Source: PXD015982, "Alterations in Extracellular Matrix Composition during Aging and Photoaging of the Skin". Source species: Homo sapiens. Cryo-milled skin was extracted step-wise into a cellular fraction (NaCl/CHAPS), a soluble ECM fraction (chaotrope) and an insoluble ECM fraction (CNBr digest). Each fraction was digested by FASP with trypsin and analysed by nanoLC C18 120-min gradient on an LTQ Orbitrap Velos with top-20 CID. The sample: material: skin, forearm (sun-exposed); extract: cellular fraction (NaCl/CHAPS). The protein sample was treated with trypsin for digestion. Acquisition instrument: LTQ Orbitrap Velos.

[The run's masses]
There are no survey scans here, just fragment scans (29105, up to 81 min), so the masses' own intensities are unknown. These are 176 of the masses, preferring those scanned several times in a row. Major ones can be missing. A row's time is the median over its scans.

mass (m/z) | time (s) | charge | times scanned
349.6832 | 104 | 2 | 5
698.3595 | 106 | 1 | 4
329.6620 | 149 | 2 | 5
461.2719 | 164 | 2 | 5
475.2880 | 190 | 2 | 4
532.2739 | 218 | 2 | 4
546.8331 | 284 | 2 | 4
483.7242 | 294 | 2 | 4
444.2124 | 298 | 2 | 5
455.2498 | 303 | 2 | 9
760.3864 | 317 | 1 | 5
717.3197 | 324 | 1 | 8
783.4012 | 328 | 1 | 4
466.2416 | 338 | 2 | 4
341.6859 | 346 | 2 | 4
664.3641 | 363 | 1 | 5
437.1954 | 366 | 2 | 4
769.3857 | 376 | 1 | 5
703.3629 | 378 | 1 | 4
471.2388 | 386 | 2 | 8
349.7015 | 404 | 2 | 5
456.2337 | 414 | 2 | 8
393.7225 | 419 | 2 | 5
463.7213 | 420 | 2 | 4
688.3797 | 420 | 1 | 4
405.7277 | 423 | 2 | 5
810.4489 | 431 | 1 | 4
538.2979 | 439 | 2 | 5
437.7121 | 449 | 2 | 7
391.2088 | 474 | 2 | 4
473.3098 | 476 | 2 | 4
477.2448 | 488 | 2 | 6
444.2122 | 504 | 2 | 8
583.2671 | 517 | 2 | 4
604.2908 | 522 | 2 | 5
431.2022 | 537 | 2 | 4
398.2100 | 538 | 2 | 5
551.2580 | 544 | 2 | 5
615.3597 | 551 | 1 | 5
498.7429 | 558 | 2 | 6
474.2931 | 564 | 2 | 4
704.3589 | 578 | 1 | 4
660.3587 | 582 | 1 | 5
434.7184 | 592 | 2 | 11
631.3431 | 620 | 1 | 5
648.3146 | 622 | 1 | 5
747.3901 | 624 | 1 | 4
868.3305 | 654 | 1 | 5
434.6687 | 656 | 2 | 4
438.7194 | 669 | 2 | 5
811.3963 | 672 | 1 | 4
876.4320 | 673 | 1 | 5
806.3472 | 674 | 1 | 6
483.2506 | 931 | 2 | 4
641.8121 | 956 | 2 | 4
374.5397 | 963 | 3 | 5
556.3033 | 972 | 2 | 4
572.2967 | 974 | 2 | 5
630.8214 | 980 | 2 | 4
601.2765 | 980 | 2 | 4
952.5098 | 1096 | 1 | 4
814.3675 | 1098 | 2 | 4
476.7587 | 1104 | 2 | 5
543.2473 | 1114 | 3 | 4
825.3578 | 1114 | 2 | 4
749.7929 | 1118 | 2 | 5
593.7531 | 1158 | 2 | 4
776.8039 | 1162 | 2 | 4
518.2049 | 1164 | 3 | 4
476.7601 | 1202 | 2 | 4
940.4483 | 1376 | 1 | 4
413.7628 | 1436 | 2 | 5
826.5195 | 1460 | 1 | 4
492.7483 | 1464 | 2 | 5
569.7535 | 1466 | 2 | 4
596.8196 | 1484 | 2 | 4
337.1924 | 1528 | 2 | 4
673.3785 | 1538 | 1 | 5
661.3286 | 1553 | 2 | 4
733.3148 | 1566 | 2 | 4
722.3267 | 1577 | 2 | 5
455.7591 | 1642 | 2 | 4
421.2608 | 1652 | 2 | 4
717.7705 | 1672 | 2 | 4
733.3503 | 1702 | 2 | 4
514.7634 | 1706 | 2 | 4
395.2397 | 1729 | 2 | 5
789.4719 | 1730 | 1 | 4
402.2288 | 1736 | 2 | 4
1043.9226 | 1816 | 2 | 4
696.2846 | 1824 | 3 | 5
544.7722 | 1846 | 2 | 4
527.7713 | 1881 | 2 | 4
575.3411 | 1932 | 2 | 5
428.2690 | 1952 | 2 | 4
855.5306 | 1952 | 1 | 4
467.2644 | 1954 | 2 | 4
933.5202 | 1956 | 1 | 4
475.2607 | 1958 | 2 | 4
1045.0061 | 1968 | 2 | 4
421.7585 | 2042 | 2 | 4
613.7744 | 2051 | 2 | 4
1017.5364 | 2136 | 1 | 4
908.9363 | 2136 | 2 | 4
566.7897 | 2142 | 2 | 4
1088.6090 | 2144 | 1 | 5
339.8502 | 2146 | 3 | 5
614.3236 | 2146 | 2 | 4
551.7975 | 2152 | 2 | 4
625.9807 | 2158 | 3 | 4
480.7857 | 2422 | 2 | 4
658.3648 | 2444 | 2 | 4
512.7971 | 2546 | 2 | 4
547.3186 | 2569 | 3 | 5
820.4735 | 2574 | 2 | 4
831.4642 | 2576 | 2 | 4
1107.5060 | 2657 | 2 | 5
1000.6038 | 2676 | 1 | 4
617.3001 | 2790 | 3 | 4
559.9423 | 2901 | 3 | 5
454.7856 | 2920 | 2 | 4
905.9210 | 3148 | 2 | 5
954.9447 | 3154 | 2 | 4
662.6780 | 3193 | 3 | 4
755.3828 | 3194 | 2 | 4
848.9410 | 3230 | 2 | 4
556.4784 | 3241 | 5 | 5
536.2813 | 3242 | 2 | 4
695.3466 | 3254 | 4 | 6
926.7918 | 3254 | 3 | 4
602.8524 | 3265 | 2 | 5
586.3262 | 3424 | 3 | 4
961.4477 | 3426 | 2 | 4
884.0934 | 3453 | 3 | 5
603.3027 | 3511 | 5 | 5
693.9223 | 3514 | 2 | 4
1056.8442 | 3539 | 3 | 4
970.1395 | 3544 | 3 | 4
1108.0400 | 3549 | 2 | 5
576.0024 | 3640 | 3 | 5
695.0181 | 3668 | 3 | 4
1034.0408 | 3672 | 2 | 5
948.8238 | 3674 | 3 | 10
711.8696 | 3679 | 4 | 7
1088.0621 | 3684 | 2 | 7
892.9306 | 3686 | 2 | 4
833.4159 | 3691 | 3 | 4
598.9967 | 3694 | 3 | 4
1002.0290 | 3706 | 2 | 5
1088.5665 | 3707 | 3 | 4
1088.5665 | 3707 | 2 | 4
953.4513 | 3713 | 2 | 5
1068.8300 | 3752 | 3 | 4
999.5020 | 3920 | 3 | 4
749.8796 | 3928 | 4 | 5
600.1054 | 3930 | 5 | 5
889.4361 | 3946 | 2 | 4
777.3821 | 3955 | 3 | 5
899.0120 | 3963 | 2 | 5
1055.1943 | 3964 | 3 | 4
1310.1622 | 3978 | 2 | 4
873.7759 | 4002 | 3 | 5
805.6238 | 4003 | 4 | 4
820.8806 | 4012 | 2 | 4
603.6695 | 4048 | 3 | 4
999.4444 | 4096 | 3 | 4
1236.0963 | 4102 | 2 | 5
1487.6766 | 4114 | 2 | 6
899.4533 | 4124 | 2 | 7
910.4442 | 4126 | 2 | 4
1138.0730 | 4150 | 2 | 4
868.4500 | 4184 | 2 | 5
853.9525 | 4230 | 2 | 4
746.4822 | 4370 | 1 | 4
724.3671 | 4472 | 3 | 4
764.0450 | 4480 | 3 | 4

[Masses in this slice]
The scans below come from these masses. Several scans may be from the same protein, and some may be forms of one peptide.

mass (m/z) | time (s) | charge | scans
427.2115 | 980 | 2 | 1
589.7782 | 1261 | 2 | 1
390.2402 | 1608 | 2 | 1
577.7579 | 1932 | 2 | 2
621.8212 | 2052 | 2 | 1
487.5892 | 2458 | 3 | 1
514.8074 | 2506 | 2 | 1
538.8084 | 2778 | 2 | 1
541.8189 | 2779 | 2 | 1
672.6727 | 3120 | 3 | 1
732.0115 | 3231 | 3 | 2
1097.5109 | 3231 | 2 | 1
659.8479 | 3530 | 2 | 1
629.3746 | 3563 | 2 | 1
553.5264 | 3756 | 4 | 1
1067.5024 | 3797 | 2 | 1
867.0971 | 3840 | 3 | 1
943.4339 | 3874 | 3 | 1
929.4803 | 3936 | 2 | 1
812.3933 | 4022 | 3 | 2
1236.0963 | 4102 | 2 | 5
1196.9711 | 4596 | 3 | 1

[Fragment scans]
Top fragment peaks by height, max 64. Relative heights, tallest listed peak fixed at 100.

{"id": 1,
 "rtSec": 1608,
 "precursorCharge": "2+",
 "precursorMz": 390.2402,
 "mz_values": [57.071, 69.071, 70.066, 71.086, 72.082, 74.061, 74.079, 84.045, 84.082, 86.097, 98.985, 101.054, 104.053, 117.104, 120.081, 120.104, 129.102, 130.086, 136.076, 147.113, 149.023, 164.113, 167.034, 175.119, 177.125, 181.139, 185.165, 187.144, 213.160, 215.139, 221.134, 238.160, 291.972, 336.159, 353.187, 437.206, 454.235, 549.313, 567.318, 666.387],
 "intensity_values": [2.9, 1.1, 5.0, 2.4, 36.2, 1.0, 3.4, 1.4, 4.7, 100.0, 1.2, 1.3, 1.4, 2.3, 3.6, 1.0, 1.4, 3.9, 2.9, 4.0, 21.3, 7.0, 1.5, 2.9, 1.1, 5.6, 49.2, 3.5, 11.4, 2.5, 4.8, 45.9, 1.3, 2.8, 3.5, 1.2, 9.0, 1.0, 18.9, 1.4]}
Proposed sequence: VLSELGR[Label:13C(6)]
Conf.: 85%
Alternative assignments: another sequence or form (15%)
Protein: Isoleucine--tRNA ligase, mitochondrial (IARS2, Q9NSE4)
Peak annotations: [(72.082, "imm. V"), (84.045, "imm. E-18"), (86.097, "imm. L/I"), (164.113, "y1-17"), (181.139, "y1"), (185.165, "a2"), (213.160, "b2"), (221.134, "y2-17"), (238.160, "y2"), (549.313, "y5-18"), (567.318, "y5")]

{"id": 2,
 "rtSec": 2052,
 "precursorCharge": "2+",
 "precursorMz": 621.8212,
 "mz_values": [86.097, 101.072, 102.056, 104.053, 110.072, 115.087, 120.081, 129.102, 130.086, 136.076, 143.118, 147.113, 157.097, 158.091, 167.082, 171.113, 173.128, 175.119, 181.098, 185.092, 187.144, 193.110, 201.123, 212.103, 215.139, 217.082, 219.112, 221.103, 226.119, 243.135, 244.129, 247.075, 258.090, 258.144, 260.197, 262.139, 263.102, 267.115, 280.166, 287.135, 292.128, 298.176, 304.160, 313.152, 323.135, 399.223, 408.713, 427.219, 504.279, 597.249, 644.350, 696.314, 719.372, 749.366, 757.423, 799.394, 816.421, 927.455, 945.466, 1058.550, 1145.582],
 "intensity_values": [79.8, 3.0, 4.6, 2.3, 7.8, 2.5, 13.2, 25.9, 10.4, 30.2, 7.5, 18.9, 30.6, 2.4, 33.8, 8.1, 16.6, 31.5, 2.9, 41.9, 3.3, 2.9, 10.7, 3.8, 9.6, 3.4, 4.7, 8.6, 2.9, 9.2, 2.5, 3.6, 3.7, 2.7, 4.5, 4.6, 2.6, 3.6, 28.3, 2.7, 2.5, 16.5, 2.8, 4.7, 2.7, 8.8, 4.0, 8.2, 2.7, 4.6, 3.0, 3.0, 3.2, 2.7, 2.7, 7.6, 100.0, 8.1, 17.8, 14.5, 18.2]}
Proposed sequence: PSLEPNTSLER
Conf.: 99%
Protein: Sulfotransferase 2B1 (SULT2B1, O00204)
Peak annotations: [(86.097, "imm. L/I"), (102.056, "imm. E"), (157.097, "a2"), (158.091, "y1-17"), (167.082, "b2-18"), (173.128, "internal SL-28"), (175.119, "y1"), (185.092, "b2"), (201.123, "internal SL"), (212.103, "internal PN"), (215.139, "internal LE-28"), (243.135, "internal LE"), (280.166, "b3-18"), (287.135, "y2-17"), (298.176, "b3"), (304.160, "y2"), (313.152, "internal PNT"), (399.223, "a4"), (408.713, "y7^2"), (427.219, "b4"), (504.279, "y4"), (719.372, "y6"), (799.394, "y7-17"), (816.421, "y7"), (927.455, "y8-18"), (945.466, "y8"), (1058.550, "y9"), (1145.582, "y10")]

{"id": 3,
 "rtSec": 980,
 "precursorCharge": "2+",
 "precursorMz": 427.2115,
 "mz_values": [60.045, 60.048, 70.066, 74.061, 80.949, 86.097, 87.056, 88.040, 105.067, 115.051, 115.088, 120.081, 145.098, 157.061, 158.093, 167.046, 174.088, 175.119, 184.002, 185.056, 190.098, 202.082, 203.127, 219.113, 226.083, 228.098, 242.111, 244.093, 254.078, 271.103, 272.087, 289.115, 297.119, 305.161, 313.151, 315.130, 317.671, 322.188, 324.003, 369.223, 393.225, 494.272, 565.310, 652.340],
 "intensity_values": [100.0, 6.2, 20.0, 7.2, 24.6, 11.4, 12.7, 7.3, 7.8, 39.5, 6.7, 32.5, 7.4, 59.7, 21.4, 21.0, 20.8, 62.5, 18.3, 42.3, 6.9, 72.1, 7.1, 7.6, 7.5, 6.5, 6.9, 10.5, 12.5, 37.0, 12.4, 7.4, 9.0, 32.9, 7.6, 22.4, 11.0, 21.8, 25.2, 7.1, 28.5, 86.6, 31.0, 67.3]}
Proposed sequence: SNSATAFR
Conf.: 99%
Protein: Collagen alpha-3(VI) chain (COL6A3, P12111)
Peak annotations: [(60.045, "a1"), (74.061, "imm. T"), (87.056, "imm. N"), (120.081, "imm. F"), (158.093, "y1-17"), (174.088, "a2"), (175.119, "y1"), (185.056, "b2-17"), (202.082, "b2"), (219.113, "internal AF"), (271.103, "b3-18"), (272.087, "b3-17"), (289.115, "b3"), (305.161, "y2-17"), (317.671, "y6-18^2"), (322.188, "y2"), (393.225, "y3"), (494.272, "y4"), (565.310, "y5"), (652.340, "y6")]

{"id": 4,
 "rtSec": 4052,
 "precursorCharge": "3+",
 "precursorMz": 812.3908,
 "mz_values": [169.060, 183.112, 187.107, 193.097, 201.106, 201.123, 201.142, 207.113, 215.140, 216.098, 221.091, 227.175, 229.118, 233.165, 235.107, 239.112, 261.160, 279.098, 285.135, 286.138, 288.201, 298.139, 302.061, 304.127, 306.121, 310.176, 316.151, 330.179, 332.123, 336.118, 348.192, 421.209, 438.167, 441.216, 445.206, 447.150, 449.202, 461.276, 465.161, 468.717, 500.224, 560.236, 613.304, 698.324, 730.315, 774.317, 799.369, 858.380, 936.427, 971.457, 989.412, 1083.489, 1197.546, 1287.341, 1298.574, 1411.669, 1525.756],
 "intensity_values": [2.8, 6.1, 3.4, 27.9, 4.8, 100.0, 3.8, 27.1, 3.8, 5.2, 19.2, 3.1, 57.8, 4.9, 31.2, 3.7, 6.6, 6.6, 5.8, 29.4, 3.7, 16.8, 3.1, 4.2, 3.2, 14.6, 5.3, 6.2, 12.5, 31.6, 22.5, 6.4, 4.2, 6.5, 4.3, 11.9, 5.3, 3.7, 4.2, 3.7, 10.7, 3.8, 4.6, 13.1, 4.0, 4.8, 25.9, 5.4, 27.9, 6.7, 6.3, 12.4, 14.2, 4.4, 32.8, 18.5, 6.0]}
Proposed sequence: VEGYDISFLITNFHTEQMYK
Conf.: 99%
Protein: Actin-related protein 2/3 complex subunit 4 (ARPC4, P59998)
Peak annotations: [(193.097, "internal GY-28"), (201.123, "a2"), (207.113, "internal SF-28"), (215.140, "internal IT"), (216.098, "internal TN"), (221.091, "internal GY"), (227.175, "internal LI"), (229.118, "b2"), (233.165, "internal FL-28"), (235.107, "internal SF"), (239.112, "internal HT"), (261.160, "internal FL"), (279.098, "internal YD"), (285.135, "internal FH"), (286.138, "b3"), (298.139, "internal DIS-18"), (310.176, "y2"), (316.151, "internal DIS"), (330.179, "internal ISF-18"), (336.118, "internal GYD"), (348.192, "internal ISF"), (421.209, "a4"), (441.216, "y3"), (449.202, "b4"), (461.276, "internal ISFL"), (465.161, "internal EGYD"), (468.717, "y7^2"), (500.224, "internal TNFH"), (698.324, "y5"), (799.369, "y6"), (936.427, "y7"), (1083.489, "y8"), (1197.546, "y9"), (1298.574, "y10"), (1411.669, "y11")]

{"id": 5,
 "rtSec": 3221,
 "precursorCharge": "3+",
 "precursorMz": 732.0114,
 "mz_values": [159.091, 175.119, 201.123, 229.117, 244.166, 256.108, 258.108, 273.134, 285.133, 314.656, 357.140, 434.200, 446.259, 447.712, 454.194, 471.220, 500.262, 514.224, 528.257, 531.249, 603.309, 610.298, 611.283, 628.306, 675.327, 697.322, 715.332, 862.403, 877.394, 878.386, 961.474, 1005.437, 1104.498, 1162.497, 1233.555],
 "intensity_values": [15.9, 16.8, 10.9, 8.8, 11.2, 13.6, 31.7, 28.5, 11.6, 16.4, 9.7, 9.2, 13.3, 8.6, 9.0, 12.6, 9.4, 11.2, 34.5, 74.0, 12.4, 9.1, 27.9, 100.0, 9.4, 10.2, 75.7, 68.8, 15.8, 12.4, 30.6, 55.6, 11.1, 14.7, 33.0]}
Proposed sequence: YGGLHFSDQVEVFSPPGSDR
Conf.: 99%
Protein: Collagen alpha-2(VI) chain (COL6A2, P12110)
Peak annotations: [(175.119, "y1"), (201.123, "internal VE-28"), (229.117, "internal VE"), (285.133, "internal HF"), (314.656, "y6^2"), (357.140, "internal PGSD"), (434.200, "y4"), (454.194, "internal PPGSD"), (500.262, "a5"), (514.224, "y5-17"), (528.257, "b5"), (531.249, "y5"), (610.298, "y6-18"), (611.283, "y6-17"), (628.306, "y6"), (675.327, "b6"), (697.322, "y7-18"), (715.332, "y7"), (862.403, "y8"), (877.394, "b8"), (961.474, "y9"), (1005.437, "b9"), (1104.498, "b10"), (1233.555, "b11")]

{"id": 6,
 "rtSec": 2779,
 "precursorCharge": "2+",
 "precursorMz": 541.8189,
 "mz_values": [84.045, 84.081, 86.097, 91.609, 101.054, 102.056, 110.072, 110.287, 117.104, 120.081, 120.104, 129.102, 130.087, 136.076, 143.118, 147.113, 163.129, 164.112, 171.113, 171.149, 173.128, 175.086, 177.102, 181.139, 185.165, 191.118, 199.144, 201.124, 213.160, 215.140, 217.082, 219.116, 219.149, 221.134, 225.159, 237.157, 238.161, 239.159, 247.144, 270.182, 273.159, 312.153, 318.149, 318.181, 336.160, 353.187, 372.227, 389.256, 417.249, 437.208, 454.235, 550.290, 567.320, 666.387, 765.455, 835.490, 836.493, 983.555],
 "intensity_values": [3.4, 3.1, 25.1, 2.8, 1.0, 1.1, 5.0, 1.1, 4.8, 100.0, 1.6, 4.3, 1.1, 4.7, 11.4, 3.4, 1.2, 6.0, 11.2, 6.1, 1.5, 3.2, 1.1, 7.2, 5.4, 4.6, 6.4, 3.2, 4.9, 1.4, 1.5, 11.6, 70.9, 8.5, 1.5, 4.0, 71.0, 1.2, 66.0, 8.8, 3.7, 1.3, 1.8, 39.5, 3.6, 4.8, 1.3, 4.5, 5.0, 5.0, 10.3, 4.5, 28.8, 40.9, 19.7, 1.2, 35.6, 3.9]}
Proposed sequence: VFAVVITDGR[Label:13C(6)]
Conf.: 99%
Protein: Collagen alpha-2(VI) chain (COL6A2, P12110)
Peak annotations: [(86.097, "imm. L/I"), (120.081, "imm. F"), (143.118, "internal AV-28"), (163.129, "y1-18"), (164.112, "y1-17"), (171.113, "internal AV"), (171.149, "internal VV-28"), (181.139, "y1"), (185.165, "internal VI-28"), (199.144, "internal VV"), (213.160, "internal VI"), (215.140, "internal IT"), (217.082, "internal TD"), (219.149, "a2"), (221.134, "y2-17"), (238.161, "y2"), (247.144, "b2"), (270.182, "internal AVV"), (318.181, "b3"), (336.160, "y3-17"), (353.187, "y3"), (389.256, "a4"), (417.249, "b4"), (437.208, "y4-17"), (454.235, "y4"), (550.290, "y5-17"), (567.320, "y5"), (666.387, "y6"), (765.455, "y7"), (836.493, "y8"), (983.555, "y9")]

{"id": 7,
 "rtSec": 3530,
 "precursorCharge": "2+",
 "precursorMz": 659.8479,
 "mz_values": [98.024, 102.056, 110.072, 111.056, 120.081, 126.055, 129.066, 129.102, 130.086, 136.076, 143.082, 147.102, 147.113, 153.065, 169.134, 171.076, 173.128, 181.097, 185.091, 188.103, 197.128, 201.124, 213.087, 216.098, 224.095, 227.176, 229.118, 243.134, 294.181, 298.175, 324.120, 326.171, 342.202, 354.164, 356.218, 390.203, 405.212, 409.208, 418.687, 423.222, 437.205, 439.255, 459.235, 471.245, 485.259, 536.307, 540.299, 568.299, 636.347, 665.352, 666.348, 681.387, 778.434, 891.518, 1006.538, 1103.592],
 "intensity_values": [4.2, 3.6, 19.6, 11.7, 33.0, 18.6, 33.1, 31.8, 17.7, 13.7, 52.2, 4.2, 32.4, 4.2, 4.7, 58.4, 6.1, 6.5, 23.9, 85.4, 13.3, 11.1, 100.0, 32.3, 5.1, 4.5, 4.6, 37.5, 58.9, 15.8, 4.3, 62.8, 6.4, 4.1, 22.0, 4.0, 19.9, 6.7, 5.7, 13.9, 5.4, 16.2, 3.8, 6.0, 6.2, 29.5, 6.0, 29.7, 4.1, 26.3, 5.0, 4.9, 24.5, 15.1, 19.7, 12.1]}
Proposed sequence: NTPDILEIEFK
Conf.: 99%
Protein: Argininosuccinate synthase (ASS1, P00966)
Peak annotations: [(102.056, "imm. E"), (120.081, "imm. F"), (129.102, "y1-18"), (130.086, "y1-17"), (147.113, "y1"), (188.103, "a2"), (216.098, "b2"), (294.181, "y2"), (326.171, "internal PDI"), (342.202, "internal DIL"), (356.218, "internal ILE"), (390.203, "internal IEF"), (405.212, "y3-18"), (423.222, "y3"), (439.255, "internal PDIL"), (471.245, "internal DILE"), (485.259, "internal LEIE"), (536.307, "y4"), (568.299, "internal PDILE"), (665.352, "y5"), (778.434, "y6"), (891.518, "y7"), (1006.538, "y8"), (1103.592, "y9")]

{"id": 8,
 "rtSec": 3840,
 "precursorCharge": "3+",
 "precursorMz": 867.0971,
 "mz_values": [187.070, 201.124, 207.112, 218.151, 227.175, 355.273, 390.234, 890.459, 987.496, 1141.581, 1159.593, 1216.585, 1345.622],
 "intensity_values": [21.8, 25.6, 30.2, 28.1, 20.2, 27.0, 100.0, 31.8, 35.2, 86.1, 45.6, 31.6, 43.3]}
Proposed sequence: KLISEVDSDGDGEISFQEFLTAAK
Conf.: 90%
Protein: Calmodulin-like protein 5 (CALML5, Q9NZT1)
Peak annotations: [(201.124, "y2-17"), (218.151, "y2"), (227.175, "internal LI"), (355.273, "b3"), (390.234, "y4"), (890.459, "y8-17"), (987.496, "b9"), (1141.581, "y10"), (1216.585, "b12"), (1345.622, "b13")]

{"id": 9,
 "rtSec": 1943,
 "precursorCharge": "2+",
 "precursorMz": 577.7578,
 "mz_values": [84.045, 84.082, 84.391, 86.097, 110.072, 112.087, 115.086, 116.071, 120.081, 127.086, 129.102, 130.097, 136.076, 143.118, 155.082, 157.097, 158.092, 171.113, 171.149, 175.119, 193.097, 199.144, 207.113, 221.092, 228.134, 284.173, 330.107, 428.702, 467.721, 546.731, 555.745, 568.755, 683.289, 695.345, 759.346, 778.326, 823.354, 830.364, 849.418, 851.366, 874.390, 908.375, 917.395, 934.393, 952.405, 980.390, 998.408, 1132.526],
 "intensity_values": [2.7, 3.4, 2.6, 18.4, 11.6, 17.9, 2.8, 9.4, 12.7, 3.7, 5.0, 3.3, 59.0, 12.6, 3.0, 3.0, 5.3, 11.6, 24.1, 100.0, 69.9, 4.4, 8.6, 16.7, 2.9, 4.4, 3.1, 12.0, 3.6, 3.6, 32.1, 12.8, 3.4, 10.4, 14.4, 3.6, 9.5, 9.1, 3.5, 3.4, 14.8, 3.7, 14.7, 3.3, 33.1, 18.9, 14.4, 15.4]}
Proposed sequence: unknown

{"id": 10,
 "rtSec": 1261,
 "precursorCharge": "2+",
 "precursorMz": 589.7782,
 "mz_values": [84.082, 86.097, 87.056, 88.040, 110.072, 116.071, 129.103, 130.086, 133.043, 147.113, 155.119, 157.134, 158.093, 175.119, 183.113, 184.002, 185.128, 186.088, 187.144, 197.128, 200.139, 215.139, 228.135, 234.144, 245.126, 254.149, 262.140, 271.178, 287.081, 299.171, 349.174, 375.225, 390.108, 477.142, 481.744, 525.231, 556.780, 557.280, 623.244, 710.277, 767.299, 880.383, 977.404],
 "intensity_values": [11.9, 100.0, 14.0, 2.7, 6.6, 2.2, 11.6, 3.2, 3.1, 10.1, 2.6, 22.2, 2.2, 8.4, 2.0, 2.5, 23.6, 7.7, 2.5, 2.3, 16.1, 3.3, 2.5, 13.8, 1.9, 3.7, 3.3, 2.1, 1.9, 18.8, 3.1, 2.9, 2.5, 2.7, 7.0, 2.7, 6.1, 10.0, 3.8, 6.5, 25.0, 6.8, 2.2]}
Proposed sequence: IANLGSC[Carbamidomethyl]NDSK
Conf.: 99%
Protein: Protein S100-A14 (S100A14, Q9HCY8)
Peak annotations: [(84.082, "imm. K-17"), (86.097, "imm. L/I"), (87.056, "imm. N"), (88.040, "imm. D"), (129.103, "y1-18"), (130.086, "y1-17"), (133.043, "imm. C(cam)"), (147.113, "y1"), (157.134, "a2"), (158.093, "internal AN-28"), (185.128, "b2"), (186.088, "internal AN"), (200.139, "internal NL-28"), (228.135, "internal NL"), (234.144, "y2"), (271.178, "a3"), (299.171, "b3"), (349.174, "y3"), (390.108, "internal C[Carbamidomethyl]ND"), (477.142, "internal SC[Carbamidomethyl]ND"), (623.244, "y5"), (710.277, "y6"), (767.299, "y7"), (880.383, "y8"), (977.404, "y9-17")]

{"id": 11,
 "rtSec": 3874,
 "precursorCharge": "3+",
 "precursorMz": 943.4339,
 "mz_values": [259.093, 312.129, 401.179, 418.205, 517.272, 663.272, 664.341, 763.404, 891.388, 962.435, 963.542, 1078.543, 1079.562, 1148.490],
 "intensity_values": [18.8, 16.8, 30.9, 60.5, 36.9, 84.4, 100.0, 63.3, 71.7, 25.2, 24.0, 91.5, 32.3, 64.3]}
Proposed sequence: REDFDVEAADSAGNC[Carbamidomethyl]LDSLVFVAGDR
Conf.: 90%
Protein: Complement C1s subcomponent (C1S, P09871)
Peak annotations: [(401.179, "b3"), (418.205, "y4"), (517.272, "y5"), (663.272, "b5"), (664.341, "y6"), (763.404, "y7"), (891.388, "b7"), (962.435, "b8"), (963.542, "y9"), (1078.543, "y10"), (1148.490, "b10")]

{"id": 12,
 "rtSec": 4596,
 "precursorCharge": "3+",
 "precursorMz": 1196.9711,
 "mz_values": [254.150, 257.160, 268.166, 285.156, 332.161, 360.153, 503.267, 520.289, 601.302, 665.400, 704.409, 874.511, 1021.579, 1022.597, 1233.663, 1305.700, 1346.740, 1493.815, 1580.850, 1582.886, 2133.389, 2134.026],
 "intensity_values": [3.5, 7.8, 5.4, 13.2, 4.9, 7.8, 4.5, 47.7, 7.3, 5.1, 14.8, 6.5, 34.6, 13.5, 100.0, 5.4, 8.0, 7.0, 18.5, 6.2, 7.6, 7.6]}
Proposed sequence: GGAVPIGIGIGNADITEMQTISFIPDFAVAIPTFR
Conf.: 90%
Protein: Collagen alpha-3(VI) chain (COL6A3, P12111)
Peak annotations: [(257.160, "a4"), (268.166, "internal AVP"), (285.156, "b4"), (360.153, "internal PDF"), (503.267, "y4-17"), (520.289, "y4"), (601.302, "internal PDFAVA"), (665.400, "b8"), (704.409, "y6"), (874.511, "y8"), (1021.579, "y9"), (1233.663, "y11"), (1305.700, "b15"), (1346.740, "y12"), (1493.815, "y13"), (1580.850, "y14")]

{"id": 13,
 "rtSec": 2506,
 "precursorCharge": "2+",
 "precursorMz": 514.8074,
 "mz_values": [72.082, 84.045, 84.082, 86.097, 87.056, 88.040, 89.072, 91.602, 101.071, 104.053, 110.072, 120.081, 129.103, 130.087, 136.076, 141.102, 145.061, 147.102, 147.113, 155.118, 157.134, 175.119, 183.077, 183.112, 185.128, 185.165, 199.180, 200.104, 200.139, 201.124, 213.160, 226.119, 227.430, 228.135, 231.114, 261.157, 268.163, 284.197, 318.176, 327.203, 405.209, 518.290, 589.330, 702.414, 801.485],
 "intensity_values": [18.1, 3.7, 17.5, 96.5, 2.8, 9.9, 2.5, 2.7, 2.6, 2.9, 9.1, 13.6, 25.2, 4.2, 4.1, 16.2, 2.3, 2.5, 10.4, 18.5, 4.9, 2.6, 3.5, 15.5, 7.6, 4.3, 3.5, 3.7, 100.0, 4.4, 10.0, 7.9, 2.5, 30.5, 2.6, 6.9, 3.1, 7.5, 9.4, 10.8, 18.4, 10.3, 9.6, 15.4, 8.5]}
Proposed sequence: NIVIALSGNK
Conf.: 99%
Protein: Ras-related protein Rab-5A (RAB5A, P20339)
Peak annotations: [(72.082, "imm. V"), (84.082, "imm. K-17"), (86.097, "imm. L/I"), (87.056, "a1"), (129.103, "y1-18"), (130.087, "y1-17"), (145.061, "internal SG"), (147.113, "y1"), (157.134, "internal IA-28"), (183.112, "internal LS-18"), (185.128, "internal IA"), (185.165, "internal IV-28"), (200.139, "a2"), (201.124, "internal LS"), (213.160, "internal IV"), (228.135, "b2"), (261.157, "y2"), (284.197, "internal VIA"), (318.176, "y3"), (327.203, "b3"), (405.209, "y4"), (518.290, "y5"), (589.330, "y6"), (702.414, "y7"), (801.485, "y8")]

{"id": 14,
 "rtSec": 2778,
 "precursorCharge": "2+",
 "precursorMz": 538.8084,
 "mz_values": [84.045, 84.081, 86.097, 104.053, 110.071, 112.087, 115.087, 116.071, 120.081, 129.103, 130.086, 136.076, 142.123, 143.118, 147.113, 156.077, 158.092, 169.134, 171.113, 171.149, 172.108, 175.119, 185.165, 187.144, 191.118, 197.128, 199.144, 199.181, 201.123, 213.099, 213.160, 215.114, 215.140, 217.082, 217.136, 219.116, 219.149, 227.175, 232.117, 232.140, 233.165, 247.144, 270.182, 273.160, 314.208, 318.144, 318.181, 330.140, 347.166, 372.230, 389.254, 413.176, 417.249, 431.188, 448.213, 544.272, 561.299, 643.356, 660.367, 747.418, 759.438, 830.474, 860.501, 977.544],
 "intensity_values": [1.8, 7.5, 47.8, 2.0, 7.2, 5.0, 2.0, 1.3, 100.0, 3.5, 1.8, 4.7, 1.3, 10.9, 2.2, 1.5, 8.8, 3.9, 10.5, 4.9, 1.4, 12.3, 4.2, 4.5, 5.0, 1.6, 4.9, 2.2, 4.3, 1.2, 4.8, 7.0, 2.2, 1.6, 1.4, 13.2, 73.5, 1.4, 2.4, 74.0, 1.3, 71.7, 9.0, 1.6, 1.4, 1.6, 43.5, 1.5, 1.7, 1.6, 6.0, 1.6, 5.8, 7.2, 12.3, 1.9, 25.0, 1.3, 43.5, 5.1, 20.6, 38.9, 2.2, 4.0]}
Against scan 6, the neutral mass is about 6.02 Da lighter. Shared peaks include that scan's b2, b3 and b4. Moved by the same mass: that scan's y1 to 175.119, y2 to 232.140, y3 to 347.166, y4 to 448.213, y5 to 561.299.
Proposed sequence: VFAVVITDGR
Conf.: 99%
Protein: Collagen alpha-2(VI) chain (COL6A2, P12110)
Peak annotations: [(86.097, "imm. L/I"), (112.087, "imm. R-17"), (120.081, "imm. F"), (143.118, "internal AV-28"), (158.092, "y1-17"), (171.113, "internal AV"), (171.149, "internal VV-28"), (175.119, "y1"), (185.165, "internal VI-28"), (187.144, "internal IT-28"), (197.128, "internal IT-18"), (199.144, "internal VV"), (213.160, "internal VI"), (215.114, "y2-17"), (215.140, "internal IT"), (217.082, "internal TD"), (219.149, "a2"), (232.140, "y2"), (247.144, "b2"), (270.182, "internal AVV"), (314.208, "internal VIT"), (318.181, "b3"), (330.140, "y3-17"), (347.166, "y3"), (389.254, "a4"), (417.249, "b4"), (431.188, "y4-17"), (448.213, "y4"), (544.272, "y5-17"), (561.299, "y5"), (660.367, "y6"), (759.438, "y7"), (830.474, "y8"), (977.544, "y9")]

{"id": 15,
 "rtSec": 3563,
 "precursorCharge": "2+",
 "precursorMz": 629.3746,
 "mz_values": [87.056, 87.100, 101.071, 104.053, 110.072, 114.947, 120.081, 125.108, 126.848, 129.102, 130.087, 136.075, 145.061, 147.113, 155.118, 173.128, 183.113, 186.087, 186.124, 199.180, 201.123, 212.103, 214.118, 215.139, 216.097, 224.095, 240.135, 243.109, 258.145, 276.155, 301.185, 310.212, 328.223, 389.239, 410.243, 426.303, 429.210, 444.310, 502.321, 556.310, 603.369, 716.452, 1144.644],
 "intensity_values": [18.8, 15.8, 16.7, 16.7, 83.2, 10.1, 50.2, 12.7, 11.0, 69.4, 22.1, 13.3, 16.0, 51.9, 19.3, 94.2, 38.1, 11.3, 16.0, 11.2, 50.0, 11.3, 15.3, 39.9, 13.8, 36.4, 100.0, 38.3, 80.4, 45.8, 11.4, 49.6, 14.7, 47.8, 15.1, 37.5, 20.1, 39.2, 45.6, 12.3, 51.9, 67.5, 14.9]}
Proposed sequence: LSGANVLTLIEK
Conf.: 99%
Protein: Prolow-density lipoprotein receptor-related protein 1 (LRP1, Q07954)
Peak annotations: [(87.056, "imm. N"), (129.102, "y1-18"), (130.087, "y1-17"), (145.061, "internal SG"), (147.113, "y1"), (173.128, "a2"), (183.113, "b2-18"), (186.087, "internal AN"), (186.124, "internal NV-28"), (201.123, "b2"), (214.118, "internal NV"), (215.139, "internal LT"), (216.097, "internal SGA"), (240.135, "b3-18"), (243.109, "internal GAN"), (258.145, "b3"), (276.155, "y2"), (310.212, "internal LTL-18"), (328.223, "internal LTL"), (389.239, "y3"), (502.321, "y4"), (603.369, "y5"), (716.452, "y6")]

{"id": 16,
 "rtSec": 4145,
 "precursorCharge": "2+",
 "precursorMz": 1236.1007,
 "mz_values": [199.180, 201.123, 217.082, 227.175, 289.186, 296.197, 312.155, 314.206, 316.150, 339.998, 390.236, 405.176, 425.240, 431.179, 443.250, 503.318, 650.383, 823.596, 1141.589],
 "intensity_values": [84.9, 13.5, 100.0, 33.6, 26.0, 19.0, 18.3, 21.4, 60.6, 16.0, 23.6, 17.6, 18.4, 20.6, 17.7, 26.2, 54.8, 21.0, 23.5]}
Proposed sequence: LISEVDSDGDGEISFQEFLTAAK
Conf.: 90%
Protein: Calmodulin-like protein 5 (CALML5, Q9NZT1)
Peak annotations: [(199.180, "a2"), (201.123, "y2-17"), (217.082, "internal SE"), (227.175, "b2"), (289.186, "y3"), (296.197, "b3-18"), (314.206, "b3"), (316.150, "internal SEV"), (390.236, "y4"), (405.176, "internal FQE"), (425.240, "b4-18"), (431.179, "internal SEVD"), (443.250, "b4"), (503.318, "y5"), (650.383, "y6"), (1141.589, "y10")]

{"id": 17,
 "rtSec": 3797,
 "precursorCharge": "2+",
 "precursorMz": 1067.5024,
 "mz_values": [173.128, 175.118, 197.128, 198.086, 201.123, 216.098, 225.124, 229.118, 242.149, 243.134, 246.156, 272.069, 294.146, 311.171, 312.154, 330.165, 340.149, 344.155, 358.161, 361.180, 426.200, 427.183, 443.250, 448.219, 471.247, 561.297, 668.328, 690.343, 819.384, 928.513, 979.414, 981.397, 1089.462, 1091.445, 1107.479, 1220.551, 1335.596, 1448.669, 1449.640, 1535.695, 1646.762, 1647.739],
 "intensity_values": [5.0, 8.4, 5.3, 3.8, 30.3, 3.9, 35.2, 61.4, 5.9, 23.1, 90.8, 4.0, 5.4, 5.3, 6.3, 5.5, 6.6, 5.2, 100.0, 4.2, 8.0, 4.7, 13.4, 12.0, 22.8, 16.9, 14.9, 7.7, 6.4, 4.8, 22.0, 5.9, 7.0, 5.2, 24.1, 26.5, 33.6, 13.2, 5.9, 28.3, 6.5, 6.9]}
Proposed sequence: [Acetyl]-SLDIQSLDIQC[Carbamidomethyl]EELSDAR
Conf.: 99%
Protein: Ribonuclease inhibitor (RNH1, P13489)
Peak annotations: [(173.128, "internal SL-28"), (175.118, "y1"), (198.086, "internal QS-18"), (201.123, "internal SL"), (216.098, "internal QS"), (225.124, "b2-18"), (229.118, "internal LD"), (242.149, "internal IQ"), (243.134, "b2"), (246.156, "y2"), (330.165, "a3"), (340.149, "b3-18"), (344.155, "y3-17"), (358.161, "b3"), (361.180, "y3"), (443.250, "a4"), (448.219, "y4"), (471.247, "b4"), (561.297, "y5"), (668.328, "b6-18"), (690.343, "y6"), (819.384, "y7"), (979.414, "y8"), (1089.462, "y9-18"), (1107.479, "y9"), (1220.551, "y10"), (1335.596, "y11"), (1448.669, "y12"), (1535.695, "y13")]

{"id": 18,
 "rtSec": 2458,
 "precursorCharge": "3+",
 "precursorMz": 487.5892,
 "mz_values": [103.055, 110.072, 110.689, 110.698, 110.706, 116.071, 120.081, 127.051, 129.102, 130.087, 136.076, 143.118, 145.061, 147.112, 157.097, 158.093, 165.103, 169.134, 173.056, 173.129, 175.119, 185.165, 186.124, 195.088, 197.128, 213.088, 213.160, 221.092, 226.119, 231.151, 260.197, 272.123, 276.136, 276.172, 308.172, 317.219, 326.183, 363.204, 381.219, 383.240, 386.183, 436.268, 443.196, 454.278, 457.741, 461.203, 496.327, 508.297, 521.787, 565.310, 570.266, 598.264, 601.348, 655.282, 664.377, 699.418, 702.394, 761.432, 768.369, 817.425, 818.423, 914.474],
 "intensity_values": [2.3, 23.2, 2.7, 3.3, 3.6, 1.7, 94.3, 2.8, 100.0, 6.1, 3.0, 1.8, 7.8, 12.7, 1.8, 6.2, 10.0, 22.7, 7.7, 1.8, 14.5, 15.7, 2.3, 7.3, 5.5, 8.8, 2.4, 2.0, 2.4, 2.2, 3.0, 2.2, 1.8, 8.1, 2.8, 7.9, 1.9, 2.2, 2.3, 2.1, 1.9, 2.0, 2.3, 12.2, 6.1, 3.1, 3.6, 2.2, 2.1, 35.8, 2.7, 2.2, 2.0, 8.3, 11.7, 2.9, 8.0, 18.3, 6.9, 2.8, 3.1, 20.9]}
Proposed sequence: DGVFKPDTFHGLK
Conf.: 99%
Protein: Prolargin (PRELP, P51888)
Peak annotations: [(110.072, "imm. H"), (120.081, "imm. F"), (129.102, "y1-18"), (130.087, "y1-17"), (145.061, "a2"), (147.112, "y1"), (173.056, "b2"), (260.197, "y2"), (272.123, "b3"), (308.172, "internal HGL"), (317.219, "y3"), (386.183, "internal TFH"), (436.268, "y4-18"), (454.278, "y4"), (457.741, "y8^2"), (461.203, "internal PDTF"), (521.787, "y9^2"), (598.264, "internal PDTFH"), (601.348, "y5"), (655.282, "internal PDTFHG"), (702.394, "y6"), (817.425, "y7"), (914.474, "y8")]

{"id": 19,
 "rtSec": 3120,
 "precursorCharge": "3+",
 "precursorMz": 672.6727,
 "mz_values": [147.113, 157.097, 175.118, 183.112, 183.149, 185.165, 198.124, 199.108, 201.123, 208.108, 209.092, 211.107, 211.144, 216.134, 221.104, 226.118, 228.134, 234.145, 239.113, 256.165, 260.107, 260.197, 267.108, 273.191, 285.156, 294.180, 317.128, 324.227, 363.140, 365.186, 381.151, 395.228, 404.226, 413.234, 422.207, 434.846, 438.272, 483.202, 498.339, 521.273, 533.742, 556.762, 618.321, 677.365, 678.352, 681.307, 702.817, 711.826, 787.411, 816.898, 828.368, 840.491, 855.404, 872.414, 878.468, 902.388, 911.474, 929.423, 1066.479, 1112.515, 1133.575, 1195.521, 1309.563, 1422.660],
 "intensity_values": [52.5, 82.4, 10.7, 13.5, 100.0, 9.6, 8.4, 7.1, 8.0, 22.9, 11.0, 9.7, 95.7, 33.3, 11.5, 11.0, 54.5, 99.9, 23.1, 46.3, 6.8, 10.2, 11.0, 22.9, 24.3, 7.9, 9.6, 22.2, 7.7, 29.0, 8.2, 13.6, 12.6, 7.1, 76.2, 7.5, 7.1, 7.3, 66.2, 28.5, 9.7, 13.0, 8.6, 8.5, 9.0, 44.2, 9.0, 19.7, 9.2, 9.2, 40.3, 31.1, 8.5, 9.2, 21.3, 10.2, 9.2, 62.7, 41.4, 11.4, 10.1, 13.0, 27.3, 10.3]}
Proposed sequence: VGVQPILNEHTFC[Carbamidomethyl]VGMSK
Conf.: 99%
Protein: Haptoglobin-related protein (HPR, P00739)
Peak annotations: [(147.113, "y1"), (157.097, "b2"), (183.149, "internal PI-28"), (198.124, "internal QP-28"), (211.144, "internal PI"), (216.134, "y2-18"), (221.104, "internal HT-18"), (226.118, "internal QP"), (228.134, "internal VQ"), (234.145, "y2"), (239.113, "internal HT"), (256.165, "b3"), (260.107, "internal C[Carbamidomethyl]V"), (267.108, "internal EH"), (285.156, "internal GVQ"), (317.128, "internal C[Carbamidomethyl]VG"), (324.227, "internal PIL"), (363.140, "internal NEH-18"), (365.186, "y3"), (381.151, "internal NEH"), (422.207, "y4"), (438.272, "internal VQPI"), (521.273, "y5"), (533.742, "y9^2"), (681.307, "y6"), (702.817, "y12-18^2"), (711.826, "y12^2"), (816.898, "y14^2"), (828.368, "y7"), (872.414, "y15-17^2"), (929.423, "y8"), (1066.479, "y9"), (1195.521, "y10"), (1309.563, "y11"), (1422.660, "y12")]

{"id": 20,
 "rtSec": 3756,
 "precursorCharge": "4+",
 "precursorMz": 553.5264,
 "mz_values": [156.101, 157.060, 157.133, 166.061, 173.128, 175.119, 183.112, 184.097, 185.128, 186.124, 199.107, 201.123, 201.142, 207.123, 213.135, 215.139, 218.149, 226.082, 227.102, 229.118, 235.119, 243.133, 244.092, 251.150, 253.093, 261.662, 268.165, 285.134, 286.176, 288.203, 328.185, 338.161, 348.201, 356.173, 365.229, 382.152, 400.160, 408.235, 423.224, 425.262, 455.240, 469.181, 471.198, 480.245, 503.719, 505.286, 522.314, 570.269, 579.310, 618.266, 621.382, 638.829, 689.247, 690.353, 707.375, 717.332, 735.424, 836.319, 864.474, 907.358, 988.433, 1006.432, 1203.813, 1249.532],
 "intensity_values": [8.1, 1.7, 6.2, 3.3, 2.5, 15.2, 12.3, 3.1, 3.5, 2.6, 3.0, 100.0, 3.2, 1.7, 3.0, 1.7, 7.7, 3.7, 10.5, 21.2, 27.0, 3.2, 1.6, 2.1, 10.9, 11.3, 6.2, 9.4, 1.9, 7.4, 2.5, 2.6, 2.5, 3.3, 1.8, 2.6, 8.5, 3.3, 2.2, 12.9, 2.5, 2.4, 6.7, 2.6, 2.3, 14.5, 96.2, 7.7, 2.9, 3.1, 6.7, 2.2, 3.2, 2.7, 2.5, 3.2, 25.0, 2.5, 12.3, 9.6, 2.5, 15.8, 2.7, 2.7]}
Proposed sequence: DLVAFHDFSSDLENVPHLR
Conf.: 99%
Protein: Prolargin (PRELP, P51888)
Peak annotations: [(175.119, "y1"), (201.123, "a2"), (207.123, "internal PH-28"), (213.135, "y3^2"), (215.139, "internal LE-28"), (226.082, "internal EN-18"), (229.118, "b2"), (235.119, "internal PH"), (243.133, "internal LE"), (244.092, "internal EN"), (251.150, "internal HL"), (253.093, "internal HD"), (261.662, "y4^2"), (285.134, "internal FH"), (288.203, "y2"), (328.185, "b3"), (348.201, "internal PHL"), (356.173, "internal AFH"), (400.160, "internal FHD"), (408.235, "y3-17"), (425.262, "y3"), (455.240, "internal VAFH"), (471.198, "internal AFHD"), (505.286, "y4-17"), (522.314, "y4"), (621.382, "y5"), (735.424, "y6"), (864.474, "y7")]

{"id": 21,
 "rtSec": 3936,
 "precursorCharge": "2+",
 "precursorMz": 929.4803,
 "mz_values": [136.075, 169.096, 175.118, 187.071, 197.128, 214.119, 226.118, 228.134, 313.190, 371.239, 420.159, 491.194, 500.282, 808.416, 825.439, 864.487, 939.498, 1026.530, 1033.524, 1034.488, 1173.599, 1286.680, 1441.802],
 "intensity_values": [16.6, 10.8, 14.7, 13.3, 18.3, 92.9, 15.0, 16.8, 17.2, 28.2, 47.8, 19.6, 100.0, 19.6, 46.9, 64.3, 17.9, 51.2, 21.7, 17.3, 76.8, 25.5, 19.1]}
Proposed sequence: VNVQMLFSNPLDEPVR
Conf.: 99%
Protein: Protein-glutamine gamma-glutamyltransferase E (TGM3, Q08188)
Peak annotations: [(175.118, "y1"), (197.128, "internal PV"), (214.119, "b2"), (228.134, "internal VQ"), (313.190, "b3"), (371.239, "y3"), (500.282, "y4"), (808.416, "y7-17"), (825.439, "y7"), (939.498, "y8"), (1026.530, "y9"), (1033.524, "b9"), (1173.599, "y10"), (1286.680, "y11")]

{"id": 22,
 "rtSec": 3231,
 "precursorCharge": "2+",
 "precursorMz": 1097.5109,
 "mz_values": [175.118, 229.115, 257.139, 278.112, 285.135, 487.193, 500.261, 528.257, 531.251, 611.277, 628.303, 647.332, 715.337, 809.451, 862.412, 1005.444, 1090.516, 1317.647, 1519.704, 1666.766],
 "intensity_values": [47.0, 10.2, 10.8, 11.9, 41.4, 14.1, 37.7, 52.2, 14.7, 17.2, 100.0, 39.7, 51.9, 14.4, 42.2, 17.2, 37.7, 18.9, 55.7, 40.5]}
Same neutral mass as scan 5, at another charge and at about the same time. The peaks in common include scan 5's b5, b9, y1, y5, y6, y7 and y8.
Proposed sequence: YGGLHFSDQVEVFSPPGSDR
Conf.: 99%
Protein: Collagen alpha-2(VI) chain (COL6A2, P12110)
Peak annotations: [(175.118, "y1"), (257.139, "internal HF-28"), (278.112, "b3"), (285.135, "internal HF"), (487.193, "internal HFSD"), (500.261, "a5"), (528.257, "b5"), (531.251, "y5"), (611.277, "y6-17"), (628.303, "y6"), (715.337, "y7"), (862.412, "y8"), (1005.444, "b9"), (1090.516, "y10"), (1317.647, "y12"), (1519.704, "y14"), (1666.766, "y15")]

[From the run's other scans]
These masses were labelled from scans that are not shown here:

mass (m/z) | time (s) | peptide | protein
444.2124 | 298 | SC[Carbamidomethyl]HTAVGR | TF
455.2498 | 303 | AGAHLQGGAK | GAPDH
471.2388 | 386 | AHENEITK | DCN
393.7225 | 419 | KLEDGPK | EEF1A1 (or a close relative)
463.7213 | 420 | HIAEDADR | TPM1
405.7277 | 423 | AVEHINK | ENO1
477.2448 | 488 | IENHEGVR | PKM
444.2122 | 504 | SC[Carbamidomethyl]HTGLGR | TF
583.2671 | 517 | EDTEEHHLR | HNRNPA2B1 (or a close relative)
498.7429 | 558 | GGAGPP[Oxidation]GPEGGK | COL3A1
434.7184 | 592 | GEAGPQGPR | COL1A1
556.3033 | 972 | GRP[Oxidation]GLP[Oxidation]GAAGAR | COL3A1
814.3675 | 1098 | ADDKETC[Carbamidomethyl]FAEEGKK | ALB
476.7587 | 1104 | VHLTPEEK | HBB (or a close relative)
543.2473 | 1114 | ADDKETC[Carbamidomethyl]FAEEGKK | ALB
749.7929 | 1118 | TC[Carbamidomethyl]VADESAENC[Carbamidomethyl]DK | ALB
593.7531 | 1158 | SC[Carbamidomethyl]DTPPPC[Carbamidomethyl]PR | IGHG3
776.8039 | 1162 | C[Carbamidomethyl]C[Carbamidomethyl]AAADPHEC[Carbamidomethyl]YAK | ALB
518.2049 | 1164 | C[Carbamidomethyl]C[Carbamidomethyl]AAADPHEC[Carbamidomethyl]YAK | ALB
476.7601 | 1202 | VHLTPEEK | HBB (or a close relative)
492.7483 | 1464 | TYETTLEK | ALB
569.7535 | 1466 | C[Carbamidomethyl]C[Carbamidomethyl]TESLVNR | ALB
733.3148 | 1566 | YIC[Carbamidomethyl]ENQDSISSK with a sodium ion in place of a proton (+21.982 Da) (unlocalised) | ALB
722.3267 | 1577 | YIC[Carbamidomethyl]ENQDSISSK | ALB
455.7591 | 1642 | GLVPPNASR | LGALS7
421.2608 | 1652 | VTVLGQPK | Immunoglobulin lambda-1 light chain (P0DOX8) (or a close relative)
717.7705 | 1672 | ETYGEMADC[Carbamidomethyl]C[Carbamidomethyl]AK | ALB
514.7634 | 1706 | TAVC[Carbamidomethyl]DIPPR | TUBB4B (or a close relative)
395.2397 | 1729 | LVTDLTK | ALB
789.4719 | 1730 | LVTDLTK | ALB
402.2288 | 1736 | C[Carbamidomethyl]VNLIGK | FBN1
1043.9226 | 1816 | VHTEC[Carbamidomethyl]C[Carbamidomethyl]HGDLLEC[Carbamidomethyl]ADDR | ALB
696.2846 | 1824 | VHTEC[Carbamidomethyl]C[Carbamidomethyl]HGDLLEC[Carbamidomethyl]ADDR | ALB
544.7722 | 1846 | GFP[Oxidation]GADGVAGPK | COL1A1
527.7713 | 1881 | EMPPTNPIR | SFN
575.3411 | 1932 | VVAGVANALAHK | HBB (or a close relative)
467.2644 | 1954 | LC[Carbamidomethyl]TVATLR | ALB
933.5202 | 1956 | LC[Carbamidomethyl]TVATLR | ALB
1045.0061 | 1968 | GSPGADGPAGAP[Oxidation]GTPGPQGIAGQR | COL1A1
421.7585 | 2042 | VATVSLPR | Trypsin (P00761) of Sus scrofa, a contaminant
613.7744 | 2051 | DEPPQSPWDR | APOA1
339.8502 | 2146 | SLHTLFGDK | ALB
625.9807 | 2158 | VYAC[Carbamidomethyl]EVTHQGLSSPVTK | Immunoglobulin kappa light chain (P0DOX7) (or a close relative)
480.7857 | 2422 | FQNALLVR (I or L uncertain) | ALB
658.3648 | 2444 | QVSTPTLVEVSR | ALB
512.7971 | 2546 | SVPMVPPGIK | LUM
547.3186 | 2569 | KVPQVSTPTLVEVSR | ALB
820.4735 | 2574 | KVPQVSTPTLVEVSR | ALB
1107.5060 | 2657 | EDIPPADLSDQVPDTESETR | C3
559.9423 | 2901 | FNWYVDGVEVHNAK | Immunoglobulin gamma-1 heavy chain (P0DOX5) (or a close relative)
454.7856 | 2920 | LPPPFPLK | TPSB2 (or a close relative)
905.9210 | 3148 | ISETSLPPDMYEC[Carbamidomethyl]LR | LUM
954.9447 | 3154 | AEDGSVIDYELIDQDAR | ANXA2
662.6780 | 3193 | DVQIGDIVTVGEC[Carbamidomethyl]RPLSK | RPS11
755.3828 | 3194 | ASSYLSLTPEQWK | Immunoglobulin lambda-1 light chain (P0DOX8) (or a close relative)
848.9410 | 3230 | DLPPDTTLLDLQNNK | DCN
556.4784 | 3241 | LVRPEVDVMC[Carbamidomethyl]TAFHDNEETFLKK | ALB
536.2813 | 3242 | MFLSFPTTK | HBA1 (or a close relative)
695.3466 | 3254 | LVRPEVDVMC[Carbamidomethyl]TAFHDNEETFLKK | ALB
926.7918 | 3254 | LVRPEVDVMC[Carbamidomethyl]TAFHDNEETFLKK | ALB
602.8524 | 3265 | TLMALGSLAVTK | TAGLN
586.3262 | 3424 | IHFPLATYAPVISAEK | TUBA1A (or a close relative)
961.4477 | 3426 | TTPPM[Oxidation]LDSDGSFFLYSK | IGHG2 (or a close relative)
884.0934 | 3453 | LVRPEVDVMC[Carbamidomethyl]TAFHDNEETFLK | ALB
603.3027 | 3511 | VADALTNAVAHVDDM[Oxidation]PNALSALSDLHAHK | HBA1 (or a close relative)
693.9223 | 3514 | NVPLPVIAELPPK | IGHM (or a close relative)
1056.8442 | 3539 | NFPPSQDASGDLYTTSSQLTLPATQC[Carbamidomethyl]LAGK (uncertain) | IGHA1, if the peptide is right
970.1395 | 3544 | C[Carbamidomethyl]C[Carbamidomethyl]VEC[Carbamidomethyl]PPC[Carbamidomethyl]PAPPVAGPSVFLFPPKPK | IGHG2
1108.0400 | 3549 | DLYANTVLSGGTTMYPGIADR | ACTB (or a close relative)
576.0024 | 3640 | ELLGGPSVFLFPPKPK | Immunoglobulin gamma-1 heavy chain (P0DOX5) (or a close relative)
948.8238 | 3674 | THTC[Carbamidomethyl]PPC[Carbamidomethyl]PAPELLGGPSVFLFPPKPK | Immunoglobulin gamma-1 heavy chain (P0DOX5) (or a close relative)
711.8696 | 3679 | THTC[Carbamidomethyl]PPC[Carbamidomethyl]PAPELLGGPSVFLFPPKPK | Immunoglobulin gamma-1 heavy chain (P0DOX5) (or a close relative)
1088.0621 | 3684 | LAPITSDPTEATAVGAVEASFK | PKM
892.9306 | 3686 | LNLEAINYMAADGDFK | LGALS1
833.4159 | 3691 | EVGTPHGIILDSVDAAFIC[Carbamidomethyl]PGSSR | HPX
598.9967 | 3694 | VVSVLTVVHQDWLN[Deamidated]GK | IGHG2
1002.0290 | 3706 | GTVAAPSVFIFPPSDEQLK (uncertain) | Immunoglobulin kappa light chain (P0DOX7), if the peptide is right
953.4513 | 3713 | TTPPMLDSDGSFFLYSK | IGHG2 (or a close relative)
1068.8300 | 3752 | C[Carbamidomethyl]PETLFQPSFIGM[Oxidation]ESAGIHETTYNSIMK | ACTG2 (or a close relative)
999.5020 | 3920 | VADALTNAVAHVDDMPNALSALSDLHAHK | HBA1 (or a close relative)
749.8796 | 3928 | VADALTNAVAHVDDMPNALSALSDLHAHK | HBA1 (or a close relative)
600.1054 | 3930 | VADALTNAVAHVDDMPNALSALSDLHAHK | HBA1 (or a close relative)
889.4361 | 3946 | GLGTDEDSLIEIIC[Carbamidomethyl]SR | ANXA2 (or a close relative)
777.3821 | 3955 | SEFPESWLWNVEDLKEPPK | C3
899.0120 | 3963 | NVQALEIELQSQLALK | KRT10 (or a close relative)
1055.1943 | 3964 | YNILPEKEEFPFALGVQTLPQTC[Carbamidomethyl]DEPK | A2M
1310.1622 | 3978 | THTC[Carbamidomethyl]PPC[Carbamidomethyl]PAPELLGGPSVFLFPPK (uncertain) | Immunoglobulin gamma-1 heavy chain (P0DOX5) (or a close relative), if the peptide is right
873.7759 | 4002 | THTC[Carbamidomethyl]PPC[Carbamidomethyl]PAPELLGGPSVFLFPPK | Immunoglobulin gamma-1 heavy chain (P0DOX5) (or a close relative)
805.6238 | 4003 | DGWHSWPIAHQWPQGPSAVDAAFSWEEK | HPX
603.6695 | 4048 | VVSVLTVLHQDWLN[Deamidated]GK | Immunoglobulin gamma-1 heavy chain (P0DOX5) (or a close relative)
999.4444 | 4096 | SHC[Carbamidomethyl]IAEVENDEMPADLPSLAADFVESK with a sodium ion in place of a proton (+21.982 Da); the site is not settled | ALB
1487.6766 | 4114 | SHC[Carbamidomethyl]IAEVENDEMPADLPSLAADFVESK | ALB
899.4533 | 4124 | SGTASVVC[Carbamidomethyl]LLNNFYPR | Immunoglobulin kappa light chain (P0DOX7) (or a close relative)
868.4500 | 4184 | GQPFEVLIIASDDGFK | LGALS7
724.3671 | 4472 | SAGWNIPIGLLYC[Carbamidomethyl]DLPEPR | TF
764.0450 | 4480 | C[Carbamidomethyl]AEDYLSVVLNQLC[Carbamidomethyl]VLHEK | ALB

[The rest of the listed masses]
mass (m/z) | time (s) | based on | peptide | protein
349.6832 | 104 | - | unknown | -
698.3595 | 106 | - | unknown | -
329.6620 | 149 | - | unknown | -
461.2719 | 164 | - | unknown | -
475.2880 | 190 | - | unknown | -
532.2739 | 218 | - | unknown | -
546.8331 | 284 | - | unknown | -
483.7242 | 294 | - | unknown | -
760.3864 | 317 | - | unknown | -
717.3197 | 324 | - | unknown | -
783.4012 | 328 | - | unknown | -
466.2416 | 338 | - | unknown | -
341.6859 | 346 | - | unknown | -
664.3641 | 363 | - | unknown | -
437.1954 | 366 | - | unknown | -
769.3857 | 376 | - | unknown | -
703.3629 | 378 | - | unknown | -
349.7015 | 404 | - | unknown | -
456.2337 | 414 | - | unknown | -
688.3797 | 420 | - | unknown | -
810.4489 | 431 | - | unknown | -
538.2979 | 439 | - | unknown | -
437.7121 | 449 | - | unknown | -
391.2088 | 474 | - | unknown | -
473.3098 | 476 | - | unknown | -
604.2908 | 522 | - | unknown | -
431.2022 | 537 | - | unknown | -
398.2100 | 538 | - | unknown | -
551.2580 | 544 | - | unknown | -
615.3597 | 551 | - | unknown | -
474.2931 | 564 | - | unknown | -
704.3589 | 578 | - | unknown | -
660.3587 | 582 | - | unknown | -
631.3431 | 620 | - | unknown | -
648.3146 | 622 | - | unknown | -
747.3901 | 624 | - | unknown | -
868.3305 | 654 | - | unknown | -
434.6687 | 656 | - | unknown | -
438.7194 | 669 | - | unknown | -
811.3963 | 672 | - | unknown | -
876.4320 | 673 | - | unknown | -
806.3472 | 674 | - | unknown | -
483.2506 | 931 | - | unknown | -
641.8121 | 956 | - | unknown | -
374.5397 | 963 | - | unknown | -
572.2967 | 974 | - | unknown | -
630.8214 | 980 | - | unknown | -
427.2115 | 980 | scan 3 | SNSATAFR | COL6A3
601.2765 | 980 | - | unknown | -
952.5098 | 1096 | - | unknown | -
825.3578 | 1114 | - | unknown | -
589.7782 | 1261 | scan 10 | IANLGSC[Carbamidomethyl]NDSK | S100A14
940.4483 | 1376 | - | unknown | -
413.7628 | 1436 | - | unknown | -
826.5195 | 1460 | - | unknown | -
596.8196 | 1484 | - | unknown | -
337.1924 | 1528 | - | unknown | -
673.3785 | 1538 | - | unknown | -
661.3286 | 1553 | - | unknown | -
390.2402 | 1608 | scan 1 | VLSELGR[Label:13C(6)] | IARS2
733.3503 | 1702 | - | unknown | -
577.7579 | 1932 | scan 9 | unknown | -
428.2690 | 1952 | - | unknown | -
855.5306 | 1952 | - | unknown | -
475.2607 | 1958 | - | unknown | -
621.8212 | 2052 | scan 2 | PSLEPNTSLER | SULT2B1
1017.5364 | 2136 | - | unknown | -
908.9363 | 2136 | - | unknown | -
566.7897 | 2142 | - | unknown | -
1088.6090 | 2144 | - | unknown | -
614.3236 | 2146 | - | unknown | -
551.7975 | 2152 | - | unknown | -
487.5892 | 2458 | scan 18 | DGVFKPDTFHGLK | PRELP
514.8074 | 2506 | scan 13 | NIVIALSGNK | RAB5A
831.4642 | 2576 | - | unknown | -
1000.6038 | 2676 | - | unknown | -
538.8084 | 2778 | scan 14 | VFAVVITDGR | COL6A2
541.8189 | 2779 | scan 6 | VFAVVITDGR[Label:13C(6)] | COL6A2
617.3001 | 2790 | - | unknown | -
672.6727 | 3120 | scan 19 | VGVQPILNEHTFC[Carbamidomethyl]VGMSK | HPR
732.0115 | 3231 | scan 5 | YGGLHFSDQVEVFSPPGSDR | COL6A2
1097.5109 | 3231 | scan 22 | YGGLHFSDQVEVFSPPGSDR | COL6A2
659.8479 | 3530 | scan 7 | NTPDILEIEFK | ASS1
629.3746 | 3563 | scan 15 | LSGANVLTLIEK | LRP1
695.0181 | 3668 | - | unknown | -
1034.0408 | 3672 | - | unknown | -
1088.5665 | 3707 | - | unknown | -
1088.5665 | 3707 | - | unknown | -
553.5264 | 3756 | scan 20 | DLVAFHDFSSDLENVPHLR | PRELP
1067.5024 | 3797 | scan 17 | [Acetyl]-SLDIQSLDIQC[Carbamidomethyl]EELSDAR | RNH1
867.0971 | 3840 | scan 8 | KLISEVDSDGDGEISFQEFLTAAK | CALML5
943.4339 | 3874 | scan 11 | REDFDVEAADSAGNC[Carbamidomethyl]LDSLVFVAGDR | C1S
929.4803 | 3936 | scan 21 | VNVQMLFSNPLDEPVR | TGM3
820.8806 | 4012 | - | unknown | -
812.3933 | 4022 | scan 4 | VEGYDISFLITNFHTEQMYK | ARPC4
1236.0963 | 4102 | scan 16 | LISEVDSDGDGEISFQEFLTAAK | CALML5
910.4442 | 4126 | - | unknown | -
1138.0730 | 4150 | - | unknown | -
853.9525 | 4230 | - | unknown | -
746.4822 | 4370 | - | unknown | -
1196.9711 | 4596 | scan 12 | GGAVPIGIGIGNADITEMQTISFIPDFAVAIPTFR | COL6A3

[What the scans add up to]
- Scans 3 and 12: 2 peptides of Collagen alpha-3(VI) chain (COL6A3, P12111). These scans cover residues 1158-1192 and 1791-1798 of its 3177 residues.
- Scans 5, 6, 14 and 22: 2 peptides of Collagen alpha-2(VI) chain (COL6A2, P12110). These scans cover residues 96-115 and 725-734 of its 1019 residues.
- Scans 8 and 16: 2 peptides of Calmodulin-like protein 5 (CALML5, Q9NZT1). These scans cover residues 51-74 of its 146 residues.
- Scans 18 and 20: 2 peptides of Prolargin (PRELP, P51888). These scans cover residues 209-221 and 335-353 of its 382 residues.